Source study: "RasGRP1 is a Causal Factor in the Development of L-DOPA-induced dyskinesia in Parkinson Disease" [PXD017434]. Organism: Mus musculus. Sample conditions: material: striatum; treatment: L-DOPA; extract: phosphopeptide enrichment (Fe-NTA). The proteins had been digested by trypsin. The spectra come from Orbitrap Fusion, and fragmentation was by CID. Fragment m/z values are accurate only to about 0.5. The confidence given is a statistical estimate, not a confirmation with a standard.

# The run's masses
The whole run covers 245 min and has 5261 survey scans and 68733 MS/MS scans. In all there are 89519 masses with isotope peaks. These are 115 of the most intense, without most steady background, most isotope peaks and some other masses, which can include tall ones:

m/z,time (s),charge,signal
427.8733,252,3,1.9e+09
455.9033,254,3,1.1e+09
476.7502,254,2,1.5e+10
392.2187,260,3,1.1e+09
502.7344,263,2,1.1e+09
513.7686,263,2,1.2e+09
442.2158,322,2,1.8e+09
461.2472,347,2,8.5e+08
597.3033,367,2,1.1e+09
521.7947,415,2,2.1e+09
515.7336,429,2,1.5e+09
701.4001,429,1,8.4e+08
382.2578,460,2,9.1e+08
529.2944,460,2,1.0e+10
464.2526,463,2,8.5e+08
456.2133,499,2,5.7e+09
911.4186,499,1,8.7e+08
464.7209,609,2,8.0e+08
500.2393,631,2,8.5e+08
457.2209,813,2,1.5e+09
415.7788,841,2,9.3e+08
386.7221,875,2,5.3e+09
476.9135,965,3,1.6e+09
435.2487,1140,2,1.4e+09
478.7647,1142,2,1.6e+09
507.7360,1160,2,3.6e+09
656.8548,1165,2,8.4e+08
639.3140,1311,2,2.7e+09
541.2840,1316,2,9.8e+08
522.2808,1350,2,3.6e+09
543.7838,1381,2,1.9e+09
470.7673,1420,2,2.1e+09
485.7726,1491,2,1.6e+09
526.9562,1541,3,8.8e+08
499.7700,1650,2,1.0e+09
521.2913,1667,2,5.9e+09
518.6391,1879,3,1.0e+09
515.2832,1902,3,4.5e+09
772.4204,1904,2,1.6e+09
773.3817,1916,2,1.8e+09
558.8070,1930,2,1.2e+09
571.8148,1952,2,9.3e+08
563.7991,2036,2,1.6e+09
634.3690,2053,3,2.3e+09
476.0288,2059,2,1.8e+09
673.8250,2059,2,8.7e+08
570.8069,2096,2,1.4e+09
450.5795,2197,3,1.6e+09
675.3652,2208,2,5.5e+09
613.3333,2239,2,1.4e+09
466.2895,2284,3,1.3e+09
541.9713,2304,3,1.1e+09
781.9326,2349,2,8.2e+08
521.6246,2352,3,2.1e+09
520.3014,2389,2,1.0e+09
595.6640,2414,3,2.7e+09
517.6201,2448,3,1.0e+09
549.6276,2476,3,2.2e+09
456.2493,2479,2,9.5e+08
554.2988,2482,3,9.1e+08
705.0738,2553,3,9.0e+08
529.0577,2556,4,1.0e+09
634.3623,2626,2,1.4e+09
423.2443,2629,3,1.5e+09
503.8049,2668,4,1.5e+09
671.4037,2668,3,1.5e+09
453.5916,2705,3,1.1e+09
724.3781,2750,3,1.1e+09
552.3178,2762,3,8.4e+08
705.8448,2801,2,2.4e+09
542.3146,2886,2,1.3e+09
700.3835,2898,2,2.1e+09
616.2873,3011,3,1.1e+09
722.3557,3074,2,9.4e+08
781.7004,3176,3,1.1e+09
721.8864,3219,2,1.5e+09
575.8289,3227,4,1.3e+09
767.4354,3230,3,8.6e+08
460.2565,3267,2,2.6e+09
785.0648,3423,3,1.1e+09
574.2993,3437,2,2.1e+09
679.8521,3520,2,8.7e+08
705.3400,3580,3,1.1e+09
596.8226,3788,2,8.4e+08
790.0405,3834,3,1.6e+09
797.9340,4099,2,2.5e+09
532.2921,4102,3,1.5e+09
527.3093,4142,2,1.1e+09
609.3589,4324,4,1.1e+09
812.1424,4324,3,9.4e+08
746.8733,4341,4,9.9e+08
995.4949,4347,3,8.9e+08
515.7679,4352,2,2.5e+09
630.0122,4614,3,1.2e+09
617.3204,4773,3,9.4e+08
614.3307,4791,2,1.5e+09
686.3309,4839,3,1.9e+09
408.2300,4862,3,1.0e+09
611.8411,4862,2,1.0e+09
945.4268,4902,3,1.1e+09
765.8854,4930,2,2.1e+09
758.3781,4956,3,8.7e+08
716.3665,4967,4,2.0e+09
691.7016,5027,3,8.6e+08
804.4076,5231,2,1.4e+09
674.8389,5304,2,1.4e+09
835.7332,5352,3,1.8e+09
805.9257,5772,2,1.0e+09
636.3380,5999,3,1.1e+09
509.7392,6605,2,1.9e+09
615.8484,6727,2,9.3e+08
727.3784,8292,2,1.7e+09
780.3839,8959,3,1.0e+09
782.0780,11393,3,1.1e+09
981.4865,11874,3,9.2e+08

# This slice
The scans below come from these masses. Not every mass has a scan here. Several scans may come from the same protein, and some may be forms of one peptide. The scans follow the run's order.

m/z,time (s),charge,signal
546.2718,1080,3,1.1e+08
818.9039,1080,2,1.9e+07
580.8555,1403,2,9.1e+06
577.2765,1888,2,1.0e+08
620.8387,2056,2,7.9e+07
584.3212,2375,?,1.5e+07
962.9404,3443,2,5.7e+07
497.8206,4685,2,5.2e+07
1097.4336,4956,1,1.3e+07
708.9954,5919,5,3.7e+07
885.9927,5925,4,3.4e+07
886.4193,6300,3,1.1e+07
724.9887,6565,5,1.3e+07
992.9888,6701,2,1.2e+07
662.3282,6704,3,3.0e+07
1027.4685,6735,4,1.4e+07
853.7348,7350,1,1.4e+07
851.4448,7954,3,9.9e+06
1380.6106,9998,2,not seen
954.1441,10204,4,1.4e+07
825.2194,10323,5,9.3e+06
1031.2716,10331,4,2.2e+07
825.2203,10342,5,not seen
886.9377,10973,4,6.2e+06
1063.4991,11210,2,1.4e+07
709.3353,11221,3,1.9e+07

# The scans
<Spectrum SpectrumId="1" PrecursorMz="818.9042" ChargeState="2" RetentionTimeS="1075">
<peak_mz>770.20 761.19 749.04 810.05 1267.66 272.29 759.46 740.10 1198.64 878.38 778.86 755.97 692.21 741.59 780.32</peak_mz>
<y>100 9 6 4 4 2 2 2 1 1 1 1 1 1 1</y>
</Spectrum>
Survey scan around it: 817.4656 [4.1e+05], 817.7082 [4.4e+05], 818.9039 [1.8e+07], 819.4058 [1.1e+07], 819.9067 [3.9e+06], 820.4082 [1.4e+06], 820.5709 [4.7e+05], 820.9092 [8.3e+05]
Explained peaks: 272.29 = y2 +PR, 759.46 = b6, 1198.64 = b10, 780.32 = y7-H3PO4, 1267.66 = b11-H3PO4, 770.20 = precursor-H3PO4(2+), 810.05 = precursor-H2O(2+)
Possible sequences:
1. [+229.1629]-QASATAPGRES[+79.9663]PR (0.90)
Protein: Protein bassoon (Bsn, O88737)

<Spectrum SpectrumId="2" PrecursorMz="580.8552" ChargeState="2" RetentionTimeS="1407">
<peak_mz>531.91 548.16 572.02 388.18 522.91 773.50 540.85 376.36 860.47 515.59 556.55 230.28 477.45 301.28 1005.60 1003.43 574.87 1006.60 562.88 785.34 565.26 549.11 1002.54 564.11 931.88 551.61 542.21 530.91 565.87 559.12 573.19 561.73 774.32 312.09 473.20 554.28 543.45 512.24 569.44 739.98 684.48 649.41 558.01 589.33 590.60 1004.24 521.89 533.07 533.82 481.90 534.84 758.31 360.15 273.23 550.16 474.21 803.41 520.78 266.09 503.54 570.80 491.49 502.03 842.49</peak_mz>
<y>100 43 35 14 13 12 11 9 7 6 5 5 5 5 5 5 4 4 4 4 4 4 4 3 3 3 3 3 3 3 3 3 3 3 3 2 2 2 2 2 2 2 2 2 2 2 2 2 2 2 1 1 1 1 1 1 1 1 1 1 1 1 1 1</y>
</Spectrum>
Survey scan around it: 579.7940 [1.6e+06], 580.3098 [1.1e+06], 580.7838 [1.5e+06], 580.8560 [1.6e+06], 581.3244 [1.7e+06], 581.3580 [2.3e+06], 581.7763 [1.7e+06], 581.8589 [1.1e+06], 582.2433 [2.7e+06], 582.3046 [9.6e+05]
Explained peaks: 376.36 = y1 +K[+229.1629], 477.45 = y2 +T, 548.16 = y3 +A, 773.50 = y5 +PQ, 860.47 = y6 +S, 301.28 = b1 +[+229.1629]-A, 388.18 = b2 +S, 785.34 = b6, 572.02 = precursor-H2O(2+), 549.11 = y3 M+1, 774.32 = y5 M+1
Possible sequences:
1. [+229.1629]-ASPQATK[+229.1629] (0.98)
Protein: Protein bassoon (Bsn, O88737)

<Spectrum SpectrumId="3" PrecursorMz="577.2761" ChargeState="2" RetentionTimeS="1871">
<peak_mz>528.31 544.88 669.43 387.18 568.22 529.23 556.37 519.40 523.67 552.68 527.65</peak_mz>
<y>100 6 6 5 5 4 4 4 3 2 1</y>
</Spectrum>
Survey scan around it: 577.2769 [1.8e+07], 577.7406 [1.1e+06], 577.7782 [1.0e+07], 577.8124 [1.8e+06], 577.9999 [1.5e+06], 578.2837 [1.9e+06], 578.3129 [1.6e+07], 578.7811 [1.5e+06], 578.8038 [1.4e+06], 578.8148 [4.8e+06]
Explained peaks: 387.18 = y3 +PDR, 556.37 = y5-NH3, 669.43 = b5-H3PO4, 528.31 = precursor-H3PO4(2+), 568.22 = precursor-H2O(2+)
Possible sequences:
1. [+229.1629]-S[+79.9663]PSVSPDR (0.35)
2. [+229.1629]-SPSVS[+79.9663]PDR (0.20)
3. [+229.1629]-SPS[+79.9663]VSPDR (0.05)
Positional isomers that this scan does not fully resolve.
Protein: Protein bassoon (Bsn, O88737), if the peptide is right

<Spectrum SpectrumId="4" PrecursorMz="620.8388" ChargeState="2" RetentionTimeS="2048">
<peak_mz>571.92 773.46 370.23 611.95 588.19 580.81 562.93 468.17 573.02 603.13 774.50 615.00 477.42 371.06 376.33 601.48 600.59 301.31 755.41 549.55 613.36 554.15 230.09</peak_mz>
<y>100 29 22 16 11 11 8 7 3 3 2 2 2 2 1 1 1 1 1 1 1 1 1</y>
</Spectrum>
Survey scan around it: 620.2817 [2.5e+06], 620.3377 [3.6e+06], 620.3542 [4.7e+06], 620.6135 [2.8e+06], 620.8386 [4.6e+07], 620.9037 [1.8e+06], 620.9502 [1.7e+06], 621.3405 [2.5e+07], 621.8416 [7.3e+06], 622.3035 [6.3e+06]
Relative to scan 2, this peptide measures about 79.97 Da heavier. The peaks in common include scan 2's y1, y2 and y5. Shifted by that mass: scan 2's b2 to 468.17.
Explained peaks: 376.33 = y1 +K[+229.1629], 477.42 = y2 +T, 773.46 = y5 +PQA, 468.17 = b2 +[+229.1629]-AS[+79.9663], 370.23 = b2-H3PO4, 571.92 = precursor-H3PO4(2+), 611.95 = precursor-H2O(2+), 371.06 = b2-H3PO4 M+1, 774.50 = y5 M+1
Possible sequences:
1. [+229.1629]-AS[+79.9663]PQATK[+229.1629] (0.99)
Protein: Protein bassoon (Bsn, O88737)

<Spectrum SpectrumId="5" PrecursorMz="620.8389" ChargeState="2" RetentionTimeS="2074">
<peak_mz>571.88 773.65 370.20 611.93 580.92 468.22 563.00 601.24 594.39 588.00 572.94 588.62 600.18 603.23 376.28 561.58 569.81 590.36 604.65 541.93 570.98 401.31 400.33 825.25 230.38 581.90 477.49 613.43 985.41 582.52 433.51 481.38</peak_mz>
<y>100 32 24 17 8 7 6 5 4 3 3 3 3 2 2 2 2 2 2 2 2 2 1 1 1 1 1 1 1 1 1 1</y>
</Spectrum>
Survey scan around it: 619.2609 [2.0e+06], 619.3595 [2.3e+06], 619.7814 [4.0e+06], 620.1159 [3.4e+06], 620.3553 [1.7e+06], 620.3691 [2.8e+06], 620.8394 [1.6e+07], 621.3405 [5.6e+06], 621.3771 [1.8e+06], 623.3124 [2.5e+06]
Explained peaks: 773.65 = y5, 468.22 = b2 +[+229.1629]-AS[+79.9663], 370.20 = b2-H3PO4, 571.88 = precursor-H3PO4(2+), 611.93 = precursor-H2O(2+)
Possible sequences:
1. [+229.1629]-AS[+79.9663]PQATK[+229.1629] (0.90)
Protein: Protein bassoon (Bsn, O88737)

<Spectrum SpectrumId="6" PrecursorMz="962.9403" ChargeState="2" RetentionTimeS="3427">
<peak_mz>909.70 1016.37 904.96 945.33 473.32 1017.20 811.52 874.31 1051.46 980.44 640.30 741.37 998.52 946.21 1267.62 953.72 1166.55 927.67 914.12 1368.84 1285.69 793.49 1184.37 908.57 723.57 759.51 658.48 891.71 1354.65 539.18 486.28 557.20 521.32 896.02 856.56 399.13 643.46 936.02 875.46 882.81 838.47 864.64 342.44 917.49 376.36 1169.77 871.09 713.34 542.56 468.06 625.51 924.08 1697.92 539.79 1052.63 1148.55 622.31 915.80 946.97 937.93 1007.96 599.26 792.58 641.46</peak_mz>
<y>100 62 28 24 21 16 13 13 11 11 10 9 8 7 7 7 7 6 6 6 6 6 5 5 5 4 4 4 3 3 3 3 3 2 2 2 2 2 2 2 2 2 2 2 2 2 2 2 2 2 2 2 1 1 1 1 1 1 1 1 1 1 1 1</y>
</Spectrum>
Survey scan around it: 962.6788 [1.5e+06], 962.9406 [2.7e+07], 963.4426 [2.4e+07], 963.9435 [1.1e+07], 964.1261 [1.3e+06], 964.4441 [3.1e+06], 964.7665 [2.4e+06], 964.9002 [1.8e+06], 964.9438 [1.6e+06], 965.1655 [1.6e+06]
Explained peaks: 376.36 = y1 +K[+229.1629], 658.48 = y3 +S[+79.9663]D, 1184.37 = y7, 1368.84 = y9 +LA, 557.20 = b5, 741.37 = b7 +LA, 1267.62 = b11, 473.32 = y2-H2O, 640.30 = y3-H2O, 1166.55 = y7-H2O, 539.18 = b5-H2O, 723.57 = b7-H2O, 1169.77 = b11-H3PO4, 641.46 = y3-H2O M+1
Possible sequences:
1. [+42.0106]-MAPSQLALFS[+79.9663]VS[+79.9663]DK[+229.1629] (0.55)
Protein: Bifunctional purine biosynthesis protein ATIC (Atic, Q9CWJ9), if the peptide is right

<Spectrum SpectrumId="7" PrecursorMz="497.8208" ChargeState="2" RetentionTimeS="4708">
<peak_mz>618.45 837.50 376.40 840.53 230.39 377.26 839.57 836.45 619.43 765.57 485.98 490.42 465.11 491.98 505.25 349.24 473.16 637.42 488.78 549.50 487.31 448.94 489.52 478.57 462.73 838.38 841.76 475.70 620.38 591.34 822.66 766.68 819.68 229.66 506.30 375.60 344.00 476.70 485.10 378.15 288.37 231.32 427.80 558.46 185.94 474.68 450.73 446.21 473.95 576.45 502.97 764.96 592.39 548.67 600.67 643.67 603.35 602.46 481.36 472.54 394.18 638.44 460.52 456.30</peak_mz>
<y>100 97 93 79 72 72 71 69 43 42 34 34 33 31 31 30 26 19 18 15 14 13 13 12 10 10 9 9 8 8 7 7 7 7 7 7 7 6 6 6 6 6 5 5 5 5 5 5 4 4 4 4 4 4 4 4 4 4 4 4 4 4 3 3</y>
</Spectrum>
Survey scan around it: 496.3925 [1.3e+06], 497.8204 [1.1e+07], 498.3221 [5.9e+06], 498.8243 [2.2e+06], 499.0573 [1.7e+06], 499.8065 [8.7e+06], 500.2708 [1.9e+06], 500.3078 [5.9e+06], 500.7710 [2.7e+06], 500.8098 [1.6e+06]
Explained peaks: -
Possible sequences: not identified

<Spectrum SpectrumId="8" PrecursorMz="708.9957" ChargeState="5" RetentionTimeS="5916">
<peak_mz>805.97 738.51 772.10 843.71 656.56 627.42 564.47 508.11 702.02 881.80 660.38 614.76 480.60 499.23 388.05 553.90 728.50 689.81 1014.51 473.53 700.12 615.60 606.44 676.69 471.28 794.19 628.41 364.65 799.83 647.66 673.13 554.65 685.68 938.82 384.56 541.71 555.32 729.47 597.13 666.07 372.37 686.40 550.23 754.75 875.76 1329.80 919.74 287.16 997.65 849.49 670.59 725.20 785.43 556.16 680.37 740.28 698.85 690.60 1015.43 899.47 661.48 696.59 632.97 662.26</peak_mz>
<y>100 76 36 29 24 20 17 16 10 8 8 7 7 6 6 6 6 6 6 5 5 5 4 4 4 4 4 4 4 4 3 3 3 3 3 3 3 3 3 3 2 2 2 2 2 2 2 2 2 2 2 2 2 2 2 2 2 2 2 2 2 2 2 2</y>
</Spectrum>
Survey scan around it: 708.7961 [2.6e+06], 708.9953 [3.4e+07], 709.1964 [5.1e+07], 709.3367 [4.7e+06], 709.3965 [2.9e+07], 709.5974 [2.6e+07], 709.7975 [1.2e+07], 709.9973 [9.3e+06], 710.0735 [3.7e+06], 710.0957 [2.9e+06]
Explained peaks: 738.51 = y13(3+), 772.10 = y14(3+) +T, 881.80 = y17(3+) +DIT, 372.37 = b2 +[+229.1629]-AA, 471.28 = b3 +V, 627.42 = b5 +GV, 728.50 = b6 +T, 1014.51 = b9 +GND, 508.11 = b9(2+), 660.38 = y8-H3PO4(2+), 656.56 = b12-H2O(2+), 628.41 = b5 M+1, 729.47 = b6 M+1, 1015.43 = b9 M+1
Possible sequences:
1. [+229.1629]-AAVGVTGNDITTPPNK[+229.1629]EPPPS[+79.9663]PEK[+229.1629]K[+229.1629] (0.90)
2. [+229.1629]-AAVGVTGNDITT[+79.9663]PPNK[+229.1629]EPPPSPEK[+229.1629]K[+229.1629] (0.10)
Positional isomers that this scan does not fully resolve.
Protein: Microtubule-associated protein 4 (Map4, P27546)

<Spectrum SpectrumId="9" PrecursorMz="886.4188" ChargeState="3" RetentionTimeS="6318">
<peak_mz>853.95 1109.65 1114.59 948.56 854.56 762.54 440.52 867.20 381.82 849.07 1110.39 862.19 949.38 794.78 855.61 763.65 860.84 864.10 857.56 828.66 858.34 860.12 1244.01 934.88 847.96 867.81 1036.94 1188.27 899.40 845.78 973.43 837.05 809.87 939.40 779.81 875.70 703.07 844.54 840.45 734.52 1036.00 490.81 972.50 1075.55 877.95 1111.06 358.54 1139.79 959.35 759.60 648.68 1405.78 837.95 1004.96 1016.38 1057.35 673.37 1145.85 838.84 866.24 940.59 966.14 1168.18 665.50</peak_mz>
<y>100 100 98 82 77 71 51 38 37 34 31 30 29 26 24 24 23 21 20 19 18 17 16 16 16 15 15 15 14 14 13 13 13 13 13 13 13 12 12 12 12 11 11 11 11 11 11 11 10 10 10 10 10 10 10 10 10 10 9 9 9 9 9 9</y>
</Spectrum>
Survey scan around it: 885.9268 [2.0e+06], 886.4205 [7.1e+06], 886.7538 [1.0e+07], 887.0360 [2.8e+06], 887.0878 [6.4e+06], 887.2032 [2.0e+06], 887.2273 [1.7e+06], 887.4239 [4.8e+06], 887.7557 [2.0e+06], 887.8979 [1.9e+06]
Explained peaks: 440.52 = y4, 665.50 = y6 +PQ, 762.54 = y7 +P, 381.82 = y7(2+), 875.70 = y8 +L, 972.50 = y9 +P, 1139.79 = y10 +S[+79.9663], 1075.55 = b7, 1405.78 = b11, 948.56 = b15(2+), 1109.65 = b18(2+) +PPQ, 857.56 = y8-H2O, 899.40 = b15-H3PO4(2+), 853.95 = precursor-H3PO4(3+), 763.65 = y7 M+1
Possible sequences:
1. [+229.1629]-HDYVEDSSEGGLS[+79.9663]PLPPQPPAR (0.90)
Protein: Protein bassoon (Bsn, O88737)

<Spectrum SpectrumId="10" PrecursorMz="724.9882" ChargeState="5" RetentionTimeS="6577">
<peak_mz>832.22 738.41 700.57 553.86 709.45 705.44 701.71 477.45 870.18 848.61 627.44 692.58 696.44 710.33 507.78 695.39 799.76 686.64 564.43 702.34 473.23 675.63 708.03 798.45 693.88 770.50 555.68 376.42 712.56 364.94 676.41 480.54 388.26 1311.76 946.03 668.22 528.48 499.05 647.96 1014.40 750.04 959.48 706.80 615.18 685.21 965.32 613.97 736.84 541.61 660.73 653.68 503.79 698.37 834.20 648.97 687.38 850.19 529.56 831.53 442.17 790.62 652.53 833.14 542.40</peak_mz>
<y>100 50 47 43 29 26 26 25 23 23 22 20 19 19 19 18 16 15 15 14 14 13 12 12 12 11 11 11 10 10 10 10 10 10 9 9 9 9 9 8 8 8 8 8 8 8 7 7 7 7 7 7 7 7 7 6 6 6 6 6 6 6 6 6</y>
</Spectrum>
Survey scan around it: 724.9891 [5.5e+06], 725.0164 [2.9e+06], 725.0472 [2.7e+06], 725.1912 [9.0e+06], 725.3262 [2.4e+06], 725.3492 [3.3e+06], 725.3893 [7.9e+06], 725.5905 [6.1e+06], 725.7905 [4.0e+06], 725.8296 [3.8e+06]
Relative to scan 8, the neutral mass is about 79.96 Da heavier. The peaks in common include that scan's b5, b9 and y13(3+).
Explained peaks: 376.42 = y1 +K[+229.1629], 480.54 = y4(2+) +PEK[+229.1629], 709.45 = y8(2+), 738.41 = y13(3+), 832.22 = y15(3+) +TT[+79.9663], 870.18 = y16(3+) +I, 965.32 = y19(3+) +GND, 528.48 = b4, 627.44 = b5 +V, 1014.40 = b9, 1311.76 = b12-H3PO4, 696.44 = b12-H2O(2+), 959.48 = y4 or y19-H2O(3+)
Possible sequences:
1. [+229.1629]-AAVGVTGNDITT[+79.9663]PPNK[+229.1629]EPPPS[+79.9663]PEK[+229.1629]K[+229.1629] (0.80)
2. [+229.1629]-AAVGVTGNDIT[+79.9663]TPPNK[+229.1629]EPPPS[+79.9663]PEK[+229.1629]K[+229.1629] (0.20)
Positional isomers that this scan does not fully resolve.
Protein: Microtubule-associated protein 4 (Map4, P27546)

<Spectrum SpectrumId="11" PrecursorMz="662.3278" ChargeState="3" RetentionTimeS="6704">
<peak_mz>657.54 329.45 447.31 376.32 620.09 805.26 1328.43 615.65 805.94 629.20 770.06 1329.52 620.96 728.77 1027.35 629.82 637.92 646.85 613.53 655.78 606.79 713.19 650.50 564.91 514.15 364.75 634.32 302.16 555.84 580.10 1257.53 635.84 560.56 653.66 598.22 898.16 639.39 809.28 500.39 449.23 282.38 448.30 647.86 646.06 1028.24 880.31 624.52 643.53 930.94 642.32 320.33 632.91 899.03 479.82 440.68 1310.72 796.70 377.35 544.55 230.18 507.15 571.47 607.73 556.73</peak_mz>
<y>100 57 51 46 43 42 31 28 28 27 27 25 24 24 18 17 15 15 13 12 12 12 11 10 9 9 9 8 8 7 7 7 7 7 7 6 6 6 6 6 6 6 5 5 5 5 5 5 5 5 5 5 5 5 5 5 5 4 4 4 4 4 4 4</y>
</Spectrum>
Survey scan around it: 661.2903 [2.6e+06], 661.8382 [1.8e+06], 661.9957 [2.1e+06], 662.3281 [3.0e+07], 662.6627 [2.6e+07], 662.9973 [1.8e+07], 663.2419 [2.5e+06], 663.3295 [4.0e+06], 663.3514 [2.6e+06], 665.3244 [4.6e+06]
Explained peaks: 376.32 = y1 +K[+229.1629], 447.31 = y2 +A, 560.56 = y3 +L, 657.54 = y4 +P, 329.45 = y4(2+), 728.77 = y5 +A, 364.75 = y5(2+), 479.82 = y7(2+) +TE, 544.55 = y8(2+) +E, 1027.35 = b7, 514.15 = b7(2+), 564.91 = b8(2+) +T, 1257.53 = b9 +E, 629.20 = b9(2+), 1328.43 = b10 +A, 713.19 = b11(2+) +P, 770.06 = b12(2+) +L, 805.26 = b13(2+) +A, 639.39 = y4-H2O, 642.32 = b4-H3PO4, 809.28 = b5-H2O, 880.31 = b6-H2O, 555.84 = b8-H2O(2+), 620.09 = b9-H2O(2+), 615.65 = b10-H3PO4(2+), 655.78 = b10-H2O(2+), 377.35 = y1 M+1, 1028.24 = b7 M+1, 1329.52 = b10 M+1
Possible sequences:
1. [+229.1629]-DMS[+79.9663]PSAETEAPLAK[+229.1629] (0.95)
Protein: Microtubule-associated protein 4 (Map4, P27546)

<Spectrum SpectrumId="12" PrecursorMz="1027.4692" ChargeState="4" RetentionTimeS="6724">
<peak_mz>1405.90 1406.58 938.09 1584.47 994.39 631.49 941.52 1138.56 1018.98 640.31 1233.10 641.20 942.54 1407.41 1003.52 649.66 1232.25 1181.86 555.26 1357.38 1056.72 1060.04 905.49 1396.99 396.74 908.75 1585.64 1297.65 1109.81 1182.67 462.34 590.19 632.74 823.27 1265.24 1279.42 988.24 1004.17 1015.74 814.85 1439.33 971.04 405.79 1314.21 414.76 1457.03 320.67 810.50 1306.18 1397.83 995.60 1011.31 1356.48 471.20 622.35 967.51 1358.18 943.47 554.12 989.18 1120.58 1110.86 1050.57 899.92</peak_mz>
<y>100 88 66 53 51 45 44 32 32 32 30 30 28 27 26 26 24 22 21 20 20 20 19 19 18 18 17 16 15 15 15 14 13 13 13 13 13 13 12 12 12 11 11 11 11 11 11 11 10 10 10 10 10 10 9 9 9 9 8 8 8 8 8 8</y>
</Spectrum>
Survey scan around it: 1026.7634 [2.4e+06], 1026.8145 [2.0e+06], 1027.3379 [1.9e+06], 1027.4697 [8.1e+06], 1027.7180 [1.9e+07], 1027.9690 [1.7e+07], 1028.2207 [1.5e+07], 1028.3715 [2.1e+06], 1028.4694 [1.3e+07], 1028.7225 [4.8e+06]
Explained peaks: 1015.74 = y18(2+), 1232.25 = y23(2+), 1357.38 = y25(2+) +SY, 1405.90 = y26(2+) +P, 640.31 = b4, 320.67 = b4(2+), 414.76 = b6(2+) +ST, 941.52 = b7 +L, 471.20 = b7(2+), 555.26 = b9(2+) +PA, 1297.65 = b11 +ST, 649.66 = b11(2+), 622.35 = b4-H2O, 1109.81 = y20(2+) or b9, 1181.86 = y22(2+) or b22(2+), 942.54 = b7 M+1
Possible sequences:
1. [+229.1629]-GEHSSTLPASTPSYTSGTSPTSLSSLEEDSDSS[+79.9663]PSRR (0.15)
2. [+229.1629]-GEHSSTLPASTPSYTSGTSPTSLS[+79.9663]SLEEDSDSSPSRR (0.10)
3. [+229.1629]-GEHSSTLPASTPSYTSGTSPTSLSS[+79.9663]LEEDSDSSPSRR (0.10)
4. [+229.1629]-GEHSSTLPASTPSYTSGTSPTS[+79.9663]LSSLEEDSDSSPSRR (0.10)
Positional isomers that this scan does not fully resolve.
Protein: Protein bassoon (Bsn, O88737), if the peptide is right

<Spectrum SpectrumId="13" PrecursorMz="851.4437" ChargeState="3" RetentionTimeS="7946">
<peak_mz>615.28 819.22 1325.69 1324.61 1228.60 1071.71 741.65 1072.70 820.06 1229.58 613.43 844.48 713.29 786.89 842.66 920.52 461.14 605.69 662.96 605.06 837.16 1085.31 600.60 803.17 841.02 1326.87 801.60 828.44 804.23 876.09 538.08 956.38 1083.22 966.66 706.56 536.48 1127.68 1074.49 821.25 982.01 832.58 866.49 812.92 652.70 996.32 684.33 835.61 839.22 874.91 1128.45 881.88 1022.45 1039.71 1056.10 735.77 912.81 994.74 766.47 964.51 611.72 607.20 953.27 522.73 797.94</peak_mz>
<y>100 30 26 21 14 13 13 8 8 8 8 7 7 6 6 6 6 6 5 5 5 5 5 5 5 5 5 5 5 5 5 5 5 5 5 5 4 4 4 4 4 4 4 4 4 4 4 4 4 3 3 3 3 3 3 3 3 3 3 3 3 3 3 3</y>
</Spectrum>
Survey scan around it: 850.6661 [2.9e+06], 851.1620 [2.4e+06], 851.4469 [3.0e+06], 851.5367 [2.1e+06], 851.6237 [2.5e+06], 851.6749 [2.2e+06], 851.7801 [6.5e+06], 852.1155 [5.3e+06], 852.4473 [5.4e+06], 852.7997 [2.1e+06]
Explained peaks: 766.47 = y8, 920.52 = y10 +PG, 1074.49 = y12 +PG, 1228.60 = y14 +PG, 615.28 = y14(2+), 741.65 = y17(2+) +GPV, 797.94 = y18(2+) +L, 1071.71 = b9, 1324.61 = b12 +GPV, 1127.68 = b11-H3PO4, 819.22 = precursor-H3PO4(3+), 1072.70 = b9 M+1, 1229.58 = y14 M+1
Possible sequences:
1. [+229.1629]-AAGPPT[+79.9663]PGLGPVPGPGPGPGPGSVPR (0.90)
Protein: Protein bassoon (Bsn, O88737)

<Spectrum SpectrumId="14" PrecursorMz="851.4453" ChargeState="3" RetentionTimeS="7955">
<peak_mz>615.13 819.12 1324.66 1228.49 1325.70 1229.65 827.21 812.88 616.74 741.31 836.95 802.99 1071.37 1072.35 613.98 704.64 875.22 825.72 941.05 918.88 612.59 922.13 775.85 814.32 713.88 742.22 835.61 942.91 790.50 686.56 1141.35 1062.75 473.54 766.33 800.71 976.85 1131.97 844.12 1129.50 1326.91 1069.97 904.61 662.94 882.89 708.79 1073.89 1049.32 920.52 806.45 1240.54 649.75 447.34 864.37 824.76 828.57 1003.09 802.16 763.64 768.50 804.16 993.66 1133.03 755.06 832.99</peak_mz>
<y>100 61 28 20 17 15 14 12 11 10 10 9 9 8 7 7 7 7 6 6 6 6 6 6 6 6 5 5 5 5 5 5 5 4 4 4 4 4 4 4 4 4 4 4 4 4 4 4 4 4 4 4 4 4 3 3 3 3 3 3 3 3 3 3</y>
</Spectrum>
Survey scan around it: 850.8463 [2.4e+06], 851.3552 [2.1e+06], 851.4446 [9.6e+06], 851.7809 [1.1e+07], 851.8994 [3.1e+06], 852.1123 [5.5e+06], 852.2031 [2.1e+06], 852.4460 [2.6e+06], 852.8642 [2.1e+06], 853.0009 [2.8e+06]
Same precursor as scan 13 and at about the same time. Shared peaks include that scan's b9, b12, y8, y10, y14, y14(2+) and y17(2+).
Explained peaks: 766.33 = y8, 920.52 = y10 +PG, 1228.49 = y14, 615.13 = y14(2+), 741.31 = y17(2+) +GPV, 1071.37 = b9, 1324.66 = b12 +GPV, 922.13 = b20-H3PO4(2+), 819.12 = precursor-H3PO4(3+), 1229.65 = y14 M+1, 1325.70 = b12 M+1
Possible sequences:
1. [+229.1629]-AAGPPT[+79.9663]PGLGPVPGPGPGPGPGSVPR (0.90)
Protein: Protein bassoon (Bsn, O88737)

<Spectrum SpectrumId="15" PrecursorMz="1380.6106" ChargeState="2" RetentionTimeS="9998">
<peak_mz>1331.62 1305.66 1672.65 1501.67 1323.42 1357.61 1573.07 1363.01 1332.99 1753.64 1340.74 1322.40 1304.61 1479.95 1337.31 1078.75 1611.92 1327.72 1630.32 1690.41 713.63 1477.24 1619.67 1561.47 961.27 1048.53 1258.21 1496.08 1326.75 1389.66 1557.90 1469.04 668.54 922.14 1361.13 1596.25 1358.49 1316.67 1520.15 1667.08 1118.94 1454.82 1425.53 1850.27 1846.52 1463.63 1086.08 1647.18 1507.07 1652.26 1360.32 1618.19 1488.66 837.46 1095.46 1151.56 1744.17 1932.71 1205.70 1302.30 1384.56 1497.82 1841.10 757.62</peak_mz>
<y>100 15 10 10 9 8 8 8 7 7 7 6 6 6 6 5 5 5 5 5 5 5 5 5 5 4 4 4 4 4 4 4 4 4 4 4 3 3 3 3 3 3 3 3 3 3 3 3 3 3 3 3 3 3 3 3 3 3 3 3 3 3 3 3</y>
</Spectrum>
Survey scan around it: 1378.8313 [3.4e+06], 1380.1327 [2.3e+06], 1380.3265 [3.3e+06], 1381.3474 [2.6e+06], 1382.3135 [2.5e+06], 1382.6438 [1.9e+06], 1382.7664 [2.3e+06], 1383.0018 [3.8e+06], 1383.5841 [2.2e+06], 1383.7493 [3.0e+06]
Explained peaks: 1078.75 = y10, 1305.66 = y12 +NL, 713.63 = b4, 1340.74 = b9, 1323.42 = b9-NH3, 1357.61 = b10-H3PO4, 1331.62 = precursor-H3PO4(2+), 1358.49 = b10-H3PO4 M+1
Possible sequences:
1. [+229.1629]-QILEMS[+79.9663]AEEDNLEEDDTAVSGR (0.55)
Protein: Protein bassoon (Bsn, O88737), if the peptide is right

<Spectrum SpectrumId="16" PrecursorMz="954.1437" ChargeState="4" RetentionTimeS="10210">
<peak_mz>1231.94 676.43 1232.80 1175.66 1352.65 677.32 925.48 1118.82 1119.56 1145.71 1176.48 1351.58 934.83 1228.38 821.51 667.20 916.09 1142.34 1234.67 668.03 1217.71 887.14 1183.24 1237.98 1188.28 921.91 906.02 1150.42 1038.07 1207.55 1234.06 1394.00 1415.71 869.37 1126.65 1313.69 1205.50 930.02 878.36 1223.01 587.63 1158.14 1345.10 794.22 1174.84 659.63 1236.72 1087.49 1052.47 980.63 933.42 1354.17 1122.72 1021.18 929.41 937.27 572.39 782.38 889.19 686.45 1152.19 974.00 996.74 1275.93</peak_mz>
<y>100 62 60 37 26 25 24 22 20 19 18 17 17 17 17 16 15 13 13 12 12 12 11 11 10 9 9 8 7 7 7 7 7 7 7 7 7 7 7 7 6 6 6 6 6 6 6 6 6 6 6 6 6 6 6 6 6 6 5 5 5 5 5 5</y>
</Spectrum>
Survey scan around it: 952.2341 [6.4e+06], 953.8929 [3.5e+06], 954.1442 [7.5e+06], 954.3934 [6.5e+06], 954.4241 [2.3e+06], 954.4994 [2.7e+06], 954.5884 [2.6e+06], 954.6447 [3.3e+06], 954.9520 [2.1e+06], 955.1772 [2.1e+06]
Explained peaks: 782.38 = y8, 1351.58 = y14, 676.43 = y14(2+), 1118.82 = b16(2+), 1231.94 = b18(2+) +LL, 878.36 = y10-H2O, 1352.65 = b21-H3PO4(2+) or a8
Possible sequences:
1. [+229.1629]-FYYS[+79.9663]EEDHGDGC[+57.0215]SYTDLLPQDDGGGGGYSSVR with an M+1 precursor (0.30)
2. [+229.1629]-FYYSEEDHGDGC[+57.0215]S[+79.9663]YTDLLPQDDGGGGGYSSVR with an M+1 precursor (0.10)
3. [+229.1629]-FYYSEEDHGDGC[+57.0215]SY[+79.9663]TDLLPQDDGGGGGYSSVR with an M+1 precursor (0.10)
4. [+229.1629]-FYY[+79.9663]SEEDHGDGC[+57.0215]SYTDLLPQDDGGGGGYSSVR with an M+1 precursor (0.10)
Positional isomers that this scan does not fully resolve.
Protein: Potassium voltage-gated channel subfamily A member 4 (Kcna4, Q61423), if the peptide is right

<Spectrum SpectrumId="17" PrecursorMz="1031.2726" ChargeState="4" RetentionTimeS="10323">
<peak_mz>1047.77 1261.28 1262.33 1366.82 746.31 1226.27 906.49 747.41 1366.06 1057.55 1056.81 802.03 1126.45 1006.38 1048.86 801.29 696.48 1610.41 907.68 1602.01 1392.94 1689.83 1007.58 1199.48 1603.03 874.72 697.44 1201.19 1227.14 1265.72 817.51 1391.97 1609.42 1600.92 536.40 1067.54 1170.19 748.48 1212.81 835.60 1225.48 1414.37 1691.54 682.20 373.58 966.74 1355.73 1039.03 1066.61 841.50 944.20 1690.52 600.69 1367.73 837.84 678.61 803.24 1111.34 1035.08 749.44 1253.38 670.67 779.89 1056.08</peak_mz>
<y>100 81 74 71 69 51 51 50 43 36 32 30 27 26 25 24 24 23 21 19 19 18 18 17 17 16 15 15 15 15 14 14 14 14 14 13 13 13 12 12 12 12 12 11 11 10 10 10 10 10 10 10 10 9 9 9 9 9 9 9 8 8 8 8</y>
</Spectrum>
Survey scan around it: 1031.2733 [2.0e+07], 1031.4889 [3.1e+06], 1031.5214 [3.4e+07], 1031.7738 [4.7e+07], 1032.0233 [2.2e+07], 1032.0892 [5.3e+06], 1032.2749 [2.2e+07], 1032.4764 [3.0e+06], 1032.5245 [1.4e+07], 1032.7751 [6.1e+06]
Explained peaks: 536.40 = y2 +C[+57.0215]K[+229.1629], 746.31 = y4 +PI, 906.49 = y5 +C[+57.0215], 696.48 = y10(2+), 1602.01 = y12 +PL, 1199.48 = b10, 1056.81 = b18(2+), 1225.48 = b21(2+) +PQI, 1261.28 = b22(2+) +A, 1056.08 = b19-H3PO4(2+), 1366.06 = b24(2+) or b25-H3PO4(2+), 907.68 = y5 M+1, 1603.03 = y12 M+1
Possible sequences:
1. [+229.1629]-SPSVSPDRGSTPTS[+79.9663]PYSVPQIAPLPSSTLC[+57.0215]PIC[+57.0215]K[+229.1629] (0.30)
2. [+229.1629]-SPSVS[+79.9663]PDRGSTPTSPYSVPQIAPLPSSTLC[+57.0215]PIC[+57.0215]K[+229.1629] (0.10)
3. [+229.1629]-SPSVSPDRGSTPTSPY[+79.9663]SVPQIAPLPSSTLC[+57.0215]PIC[+57.0215]K[+229.1629] (0.10)
4. [+229.1629]-SPSVSPDRGSTPTSPYS[+79.9663]VPQIAPLPSSTLC[+57.0215]PIC[+57.0215]K[+229.1629] (0.10)
Positional isomers that this scan does not fully resolve.
Protein: Protein bassoon (Bsn, O88737), if the peptide is right

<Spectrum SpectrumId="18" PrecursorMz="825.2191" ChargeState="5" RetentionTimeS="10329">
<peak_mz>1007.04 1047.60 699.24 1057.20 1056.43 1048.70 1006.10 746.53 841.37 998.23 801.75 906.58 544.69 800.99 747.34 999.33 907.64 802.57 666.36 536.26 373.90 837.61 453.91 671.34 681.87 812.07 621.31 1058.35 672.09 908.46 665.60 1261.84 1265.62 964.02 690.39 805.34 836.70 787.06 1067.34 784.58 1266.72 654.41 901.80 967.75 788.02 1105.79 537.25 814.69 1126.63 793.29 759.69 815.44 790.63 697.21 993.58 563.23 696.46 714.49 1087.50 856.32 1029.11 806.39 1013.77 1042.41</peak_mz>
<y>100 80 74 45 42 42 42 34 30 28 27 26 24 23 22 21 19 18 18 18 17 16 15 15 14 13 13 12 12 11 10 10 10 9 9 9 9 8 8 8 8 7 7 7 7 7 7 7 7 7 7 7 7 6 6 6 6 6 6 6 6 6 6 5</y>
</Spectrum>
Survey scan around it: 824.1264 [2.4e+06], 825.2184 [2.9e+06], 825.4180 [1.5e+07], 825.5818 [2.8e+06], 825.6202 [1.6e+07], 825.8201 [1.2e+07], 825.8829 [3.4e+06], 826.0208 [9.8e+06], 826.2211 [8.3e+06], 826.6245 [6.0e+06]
Explained peaks: 536.26 = y2 +C[+57.0215]K[+229.1629], 746.53 = y4 +PI, 373.90 = y4(2+), 906.58 = y5 +C[+57.0215], 453.91 = y5(2+), 696.46 = y10(2+), 801.75 = y12(2+) +PL, 1006.10 = y16(2+), 1007.04 = b17(2+), 690.39 = b12-H3PO4(2+), 784.58 = b14-H3PO4(2+), 998.23 = b17-H2O(2+), 1047.60 = b18-H2O(2+), 537.25 = y2 M+1, 907.64 = y5 M+1
Possible sequences:
1. [+229.1629]-SPSVS[+79.9663]PDRGSTPTSPYSVPQIAPLPSSTLC[+57.0215]PIC[+57.0215]K[+229.1629] (0.25)
2. [+229.1629]-S[+79.9663]PSVSPDRGSTPTSPYSVPQIAPLPSSTLC[+57.0215]PIC[+57.0215]K[+229.1629] (0.20)
3. [+229.1629]-SPSVSPDRGSTPTS[+79.9663]PYSVPQIAPLPSSTLC[+57.0215]PIC[+57.0215]K[+229.1629] (0.15)
4. [+229.1629]-SPSVSPDRGSTPTSPY[+79.9663]SVPQIAPLPSSTLC[+57.0215]PIC[+57.0215]K[+229.1629] (0.10)
Positional isomers that this scan does not fully resolve.
Protein: Protein bassoon (Bsn, O88737), if the peptide is right

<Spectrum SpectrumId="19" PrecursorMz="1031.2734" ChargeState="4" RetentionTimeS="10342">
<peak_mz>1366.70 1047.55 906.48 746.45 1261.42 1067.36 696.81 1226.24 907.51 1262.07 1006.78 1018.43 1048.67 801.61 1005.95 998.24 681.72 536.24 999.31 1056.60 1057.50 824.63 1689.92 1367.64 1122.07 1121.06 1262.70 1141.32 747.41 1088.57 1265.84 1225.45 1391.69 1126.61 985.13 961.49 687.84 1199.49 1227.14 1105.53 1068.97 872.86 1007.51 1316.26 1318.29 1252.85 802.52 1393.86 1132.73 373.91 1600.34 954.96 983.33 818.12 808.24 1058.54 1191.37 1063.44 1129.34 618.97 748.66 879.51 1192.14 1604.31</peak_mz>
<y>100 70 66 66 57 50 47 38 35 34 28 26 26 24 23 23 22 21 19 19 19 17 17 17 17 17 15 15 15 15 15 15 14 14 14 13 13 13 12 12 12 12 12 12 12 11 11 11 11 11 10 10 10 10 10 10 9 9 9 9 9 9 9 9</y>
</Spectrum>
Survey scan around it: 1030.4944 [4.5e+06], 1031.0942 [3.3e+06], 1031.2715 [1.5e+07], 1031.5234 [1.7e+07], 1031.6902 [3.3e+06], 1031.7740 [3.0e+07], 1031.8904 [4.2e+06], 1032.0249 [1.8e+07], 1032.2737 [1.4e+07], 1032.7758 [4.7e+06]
Explained peaks: 536.24 = y2 +C[+57.0215]K[+229.1629], 746.45 = y4 +PI, 373.91 = y4(2+), 906.48 = y5 +C[+57.0215], 1391.69 = y10, 696.81 = y10(2+), 801.61 = y12(2+) +PL, 1199.49 = b10, 1056.60 = b18(2+), 1225.45 = b21(2+) +PQI, 1261.42 = b22(2+) +A, 1047.55 = b18-H2O(2+), 747.41 = y4 M+1, 907.51 = y5 M+1
Possible sequences:
1. [+229.1629]-SPSVSPDRGSTPTS[+79.9663]PYSVPQIAPLPSSTLC[+57.0215]PIC[+57.0215]K[+229.1629] (0.40)
2. [+229.1629]-SPSVSPDRGST[+79.9663]PTSPYSVPQIAPLPSSTLC[+57.0215]PIC[+57.0215]K[+229.1629] (0.15)
3. [+229.1629]-SPSVS[+79.9663]PDRGSTPTSPYSVPQIAPLPSSTLC[+57.0215]PIC[+57.0215]K[+229.1629] (0.10)
4. [+229.1629]-SPSVSPDRGSTPTSPYS[+79.9663]VPQIAPLPSSTLC[+57.0215]PIC[+57.0215]K[+229.1629] (0.05)
Positional isomers that this scan does not fully resolve.
Protein: Protein bassoon (Bsn, O88737), if the peptide is right

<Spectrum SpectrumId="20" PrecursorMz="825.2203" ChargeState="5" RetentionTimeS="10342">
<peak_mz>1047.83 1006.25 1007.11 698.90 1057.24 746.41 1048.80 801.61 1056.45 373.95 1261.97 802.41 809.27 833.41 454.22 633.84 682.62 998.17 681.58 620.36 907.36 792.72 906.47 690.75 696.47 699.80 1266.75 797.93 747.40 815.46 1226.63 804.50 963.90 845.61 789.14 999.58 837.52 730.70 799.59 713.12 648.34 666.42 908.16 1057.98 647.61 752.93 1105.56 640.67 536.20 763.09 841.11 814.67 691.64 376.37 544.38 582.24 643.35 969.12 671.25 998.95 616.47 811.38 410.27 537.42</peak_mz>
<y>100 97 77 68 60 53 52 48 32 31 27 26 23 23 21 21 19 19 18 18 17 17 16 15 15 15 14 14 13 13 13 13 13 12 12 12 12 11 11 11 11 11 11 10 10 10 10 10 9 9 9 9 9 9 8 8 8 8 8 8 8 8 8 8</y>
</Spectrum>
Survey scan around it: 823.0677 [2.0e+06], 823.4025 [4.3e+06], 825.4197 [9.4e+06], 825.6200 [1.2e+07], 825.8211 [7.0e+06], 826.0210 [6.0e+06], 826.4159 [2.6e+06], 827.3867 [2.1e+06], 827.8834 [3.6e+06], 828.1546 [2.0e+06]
Explained peaks: 376.37 = y1 +K[+229.1629], 536.20 = y2 +C[+57.0215], 746.41 = y4 +PI, 373.95 = y4(2+), 906.47 = y5 +C[+57.0215], 696.47 = y10(2+), 752.93 = y11(2+) +L, 801.61 = y12(2+) +P, 1006.25 = y16(2+), 1056.45 = b18(2+), 690.75 = b11(2+) or b12-H3PO4(2+), 833.41 = b14(2+) or b15-H3PO4(2+), 747.40 = y4 M+1
Possible sequences:
1. [+229.1629]-SPSVS[+79.9663]PDRGSTPTSPYSVPQIAPLPSSTLC[+57.0215]PIC[+57.0215]K[+229.1629] (0.35)
2. [+229.1629]-S[+79.9663]PSVSPDRGSTPTSPYSVPQIAPLPSSTLC[+57.0215]PIC[+57.0215]K[+229.1629] (0.25)
3. [+229.1629]-SPS[+79.9663]VSPDRGSTPTSPYSVPQIAPLPSSTLC[+57.0215]PIC[+57.0215]K[+229.1629] (0.10)
4. [+229.1629]-SPSVSPDRGST[+79.9663]PTSPYSVPQIAPLPSSTLC[+57.0215]PIC[+57.0215]K[+229.1629] (0.05)
Positional isomers that this scan does not fully resolve.
Protein: Protein bassoon (Bsn, O88737), if the peptide is right

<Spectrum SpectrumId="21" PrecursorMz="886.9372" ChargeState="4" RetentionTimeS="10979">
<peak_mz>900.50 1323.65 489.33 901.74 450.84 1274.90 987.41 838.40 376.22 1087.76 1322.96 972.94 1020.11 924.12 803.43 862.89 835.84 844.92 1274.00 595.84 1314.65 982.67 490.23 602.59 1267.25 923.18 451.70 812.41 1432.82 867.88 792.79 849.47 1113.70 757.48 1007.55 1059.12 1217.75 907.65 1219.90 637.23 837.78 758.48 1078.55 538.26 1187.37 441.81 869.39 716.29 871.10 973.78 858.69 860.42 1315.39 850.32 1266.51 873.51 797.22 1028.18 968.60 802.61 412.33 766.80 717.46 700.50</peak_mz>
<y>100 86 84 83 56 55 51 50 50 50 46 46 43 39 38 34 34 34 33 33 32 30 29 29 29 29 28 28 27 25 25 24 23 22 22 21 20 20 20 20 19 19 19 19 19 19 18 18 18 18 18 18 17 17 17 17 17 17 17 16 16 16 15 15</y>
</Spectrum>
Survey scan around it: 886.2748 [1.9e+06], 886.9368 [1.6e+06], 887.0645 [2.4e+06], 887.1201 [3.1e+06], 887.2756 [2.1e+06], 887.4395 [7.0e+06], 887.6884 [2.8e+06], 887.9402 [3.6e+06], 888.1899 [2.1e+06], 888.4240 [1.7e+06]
Explained peaks: 376.22 = y1 +K[+229.1629], 489.33 = y2 +L, 803.43 = y5 +SNL, 900.50 = y6 +P, 450.84 = y6(2+), 972.94 = b15(2+), 1266.51 = b19(2+), 1322.96 = b20(2+) +L, 1087.76 = b17-H3PO4(2+), 1217.75 = b19-H3PO4(2+), 1274.00 = b20-H3PO4(2+), 862.89 = precursor-H3PO4(4+), 490.23 = y2 M+1
Possible sequences:
1. [+229.1629]-ETENEEQTQLTQNAVS[+79.9663]C[+57.0215]PYLPSNLLK[+229.1629] (0.60)
2. [+229.1629]-ETENEEQTQLTQNAVSC[+57.0215]PY[+79.9663]LPSNLLK[+229.1629] (0.25)
Positional isomers that this scan does not fully resolve.
Protein: Potassium voltage-gated channel subfamily A member 4 (Kcna4, Q61423)

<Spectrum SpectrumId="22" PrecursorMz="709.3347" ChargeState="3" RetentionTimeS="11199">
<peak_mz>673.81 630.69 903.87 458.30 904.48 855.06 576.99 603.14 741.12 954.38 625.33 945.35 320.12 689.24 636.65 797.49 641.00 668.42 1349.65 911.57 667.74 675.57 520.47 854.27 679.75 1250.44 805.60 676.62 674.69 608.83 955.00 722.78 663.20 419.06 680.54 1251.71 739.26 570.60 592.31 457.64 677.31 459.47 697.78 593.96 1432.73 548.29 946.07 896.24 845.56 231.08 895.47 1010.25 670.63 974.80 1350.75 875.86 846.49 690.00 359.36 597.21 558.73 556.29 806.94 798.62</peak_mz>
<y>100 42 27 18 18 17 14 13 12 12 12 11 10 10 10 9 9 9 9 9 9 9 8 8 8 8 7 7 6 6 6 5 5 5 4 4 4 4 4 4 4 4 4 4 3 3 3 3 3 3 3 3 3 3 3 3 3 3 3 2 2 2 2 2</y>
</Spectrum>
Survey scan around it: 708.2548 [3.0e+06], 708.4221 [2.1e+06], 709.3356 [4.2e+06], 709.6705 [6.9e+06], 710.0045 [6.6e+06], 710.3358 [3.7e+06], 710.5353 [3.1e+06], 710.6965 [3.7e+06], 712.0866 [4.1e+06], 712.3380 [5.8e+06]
Explained peaks: 320.12 = y3 +TEA, 548.29 = y5 +EV, 359.36 = b1 +[+229.1629]-E, 458.30 = b2 +V, 668.42 = b4 +PL, 797.49 = b5 +E, 911.57 = b6 +N, 520.47 = b7(2+) +Q, 576.99 = b8(2+) +L, 641.00 = b9(2+) +Q, 854.27 = b12(2+) +S[+79.9663]ME, 903.87 = b13(2+) +V, 954.38 = b14(2+) +T, 1349.65 = b10-H3PO4, 675.57 = b10-H3PO4(2+), 741.12 = b11-H3PO4(2+), 805.60 = b12-H3PO4(2+), 845.56 = b12-H2O(2+), 459.47 = b2 M+1, 798.62 = b5 M+1, 1350.75 = b10-H3PO4 M+1
Possible sequences:
1. [+229.1629]-EVPLENQLQS[+79.9663]MEVTEA (0.90)
Protein: Serine--tRNA ligase, cytoplasmic (Sars1, P26638)

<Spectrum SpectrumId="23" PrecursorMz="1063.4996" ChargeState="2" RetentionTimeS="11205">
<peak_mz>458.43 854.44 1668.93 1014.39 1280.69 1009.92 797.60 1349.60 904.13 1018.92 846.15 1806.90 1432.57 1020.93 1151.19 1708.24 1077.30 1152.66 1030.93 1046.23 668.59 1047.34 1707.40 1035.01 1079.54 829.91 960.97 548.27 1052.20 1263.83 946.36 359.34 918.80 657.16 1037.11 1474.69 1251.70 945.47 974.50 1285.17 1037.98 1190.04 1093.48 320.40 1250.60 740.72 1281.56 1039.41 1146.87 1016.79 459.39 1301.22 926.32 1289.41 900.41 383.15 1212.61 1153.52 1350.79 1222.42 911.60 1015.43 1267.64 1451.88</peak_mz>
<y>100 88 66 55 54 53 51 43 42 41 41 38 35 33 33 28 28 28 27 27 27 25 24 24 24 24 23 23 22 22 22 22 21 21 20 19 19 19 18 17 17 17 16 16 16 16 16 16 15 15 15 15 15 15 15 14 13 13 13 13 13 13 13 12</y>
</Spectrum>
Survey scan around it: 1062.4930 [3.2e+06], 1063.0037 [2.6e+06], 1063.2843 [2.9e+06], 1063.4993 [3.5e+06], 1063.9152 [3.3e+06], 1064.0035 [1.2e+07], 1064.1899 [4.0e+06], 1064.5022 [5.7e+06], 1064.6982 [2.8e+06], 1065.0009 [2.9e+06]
Same neutral mass as scan 22, at another charge and at about the same time. The peaks in common include scan 22's b1, b2, b4, b5, b6, y3 and y5.
Explained peaks: 320.40 = y3 +TEA, 548.27 = y5 +EV, 846.15 = y7 +S[+79.9663]M, 974.50 = y8 +Q, 1668.93 = y14, 359.34 = b1 +[+229.1629]-E, 458.43 = b2 +V, 668.59 = b4 +PL, 797.60 = b5 +E, 911.60 = b6 +N, 1039.41 = b7 +Q, 1152.66 = b8 +L, 1280.69 = b9 +Q, 1806.90 = b13, 1263.83 = b9-NH3, 1014.39 = precursor-H3PO4(2+), 459.39 = b2 M+1, 1153.52 = b8 M+1, 1281.56 = b9 M+1
Possible sequences:
1. [+229.1629]-EVPLENQLQS[+79.9663]MEVTEA (0.99)
Protein: Serine--tRNA ligase, cytoplasmic (Sars1, P26638)

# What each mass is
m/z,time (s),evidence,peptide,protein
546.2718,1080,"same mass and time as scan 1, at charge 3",[+229.1629]-QASATAPGRES[+79.9663]PR,Bsn
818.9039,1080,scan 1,[+229.1629]-QASATAPGRES[+79.9663]PR,Bsn
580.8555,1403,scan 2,[+229.1629]-ASPQATK[+229.1629],Bsn
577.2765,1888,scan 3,[+229.1629]-S[+79.9663]PSVSPDR (only a guess),"Bsn, if the peptide is right"
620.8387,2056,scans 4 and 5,[+229.1629]-AS[+79.9663]PQATK[+229.1629],Bsn
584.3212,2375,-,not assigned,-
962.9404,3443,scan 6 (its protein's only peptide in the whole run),[+42.0106]-MAPSQLALFS[+79.9663]VS[+79.9663]DK[+229.1629] (uncertain),"Atic, if the peptide is right (rests on one peptide)"
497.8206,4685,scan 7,not assigned,-
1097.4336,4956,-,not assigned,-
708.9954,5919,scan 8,[+229.1629]-AAVGVTGNDITTPPNK[+229.1629]EPPPS[+79.9663]PEK[+229.1629]K[+229.1629] (site uncertain),Map4
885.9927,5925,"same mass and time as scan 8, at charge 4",[+229.1629]-AAVGVTGNDITTPPNK[+229.1629]EPPPS[+79.9663]PEK[+229.1629]K[+229.1629] (site uncertain),Map4
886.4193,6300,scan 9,[+229.1629]-HDYVEDSSEGGLS[+79.9663]PLPPQPPAR,Bsn
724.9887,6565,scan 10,[+229.1629]-AAVGVTGNDITT[+79.9663]PPNK[+229.1629]EPPPS[+79.9663]PEK[+229.1629]K[+229.1629] (site uncertain),Map4
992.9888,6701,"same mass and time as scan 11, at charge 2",[+229.1629]-DMS[+79.9663]PSAETEAPLAK[+229.1629],Map4
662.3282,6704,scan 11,[+229.1629]-DMS[+79.9663]PSAETEAPLAK[+229.1629],Map4
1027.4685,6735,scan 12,[+229.1629]-GEHSSTLPASTPSYTSGTSPTSLSSLEEDSDSS[+79.9663]PSRR (only a guess),"Bsn, if the peptide is right"
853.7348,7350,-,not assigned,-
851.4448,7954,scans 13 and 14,[+229.1629]-AAGPPT[+79.9663]PGLGPVPGPGPGPGPGSVPR,Bsn
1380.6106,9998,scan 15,[+229.1629]-QILEMS[+79.9663]AEEDNLEEDDTAVSGR (uncertain),"Bsn, if the peptide is right"
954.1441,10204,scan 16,[+229.1629]-FYYS[+79.9663]EEDHGDGC[+57.0215]SYTDLLPQDDGGGGGYSSVR with an M+1 precursor (only a guess),"Kcna4, if the peptide is right"
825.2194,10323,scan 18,[+229.1629]-SPSVS[+79.9663]PDRGSTPTSPYSVPQIAPLPSSTLC[+57.0215]PIC[+57.0215]K[+229.1629] (only a guess),"Bsn, if the peptide is right"
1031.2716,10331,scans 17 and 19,[+229.1629]-SPSVSPDRGSTPTS[+79.9663]PYSVPQIAPLPSSTLC[+57.0215]PIC[+57.0215]K[+229.1629] (only a guess),"Bsn, if the peptide is right"
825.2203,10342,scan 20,[+229.1629]-SPSVS[+79.9663]PDRGSTPTSPYSVPQIAPLPSSTLC[+57.0215]PIC[+57.0215]K[+229.1629] (only a guess),"Bsn, if the peptide is right"
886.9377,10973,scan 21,[+229.1629]-ETENEEQTQLTQNAVS[+79.9663]C[+57.0215]PYLPSNLLK[+229.1629] (site uncertain),Kcna4
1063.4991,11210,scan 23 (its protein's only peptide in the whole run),[+229.1629]-EVPLENQLQS[+79.9663]MEVTEA,Sars1 (rests on one peptide)
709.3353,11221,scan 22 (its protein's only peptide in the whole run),[+229.1629]-EVPLENQLQS[+79.9663]MEVTEA,Sars1 (rests on one peptide)

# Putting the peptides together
- Scans 1, 2, 4, 5, 9, 13 and 14: 4 peptides of Protein bassoon (Bsn, O88737). These scans cover residues 50-75, 95-107, 571-577 and 827-848 of its 3942 residues. Scans 3, 12, 15, 17, 18, 19 and 20 may belong here too.
- Scans 8, 10 and 11: 2 peptides of Microtubule-associated protein 4 (Map4, P27546). These scans cover residues 515-528 and 647-671 of its 1125 residues.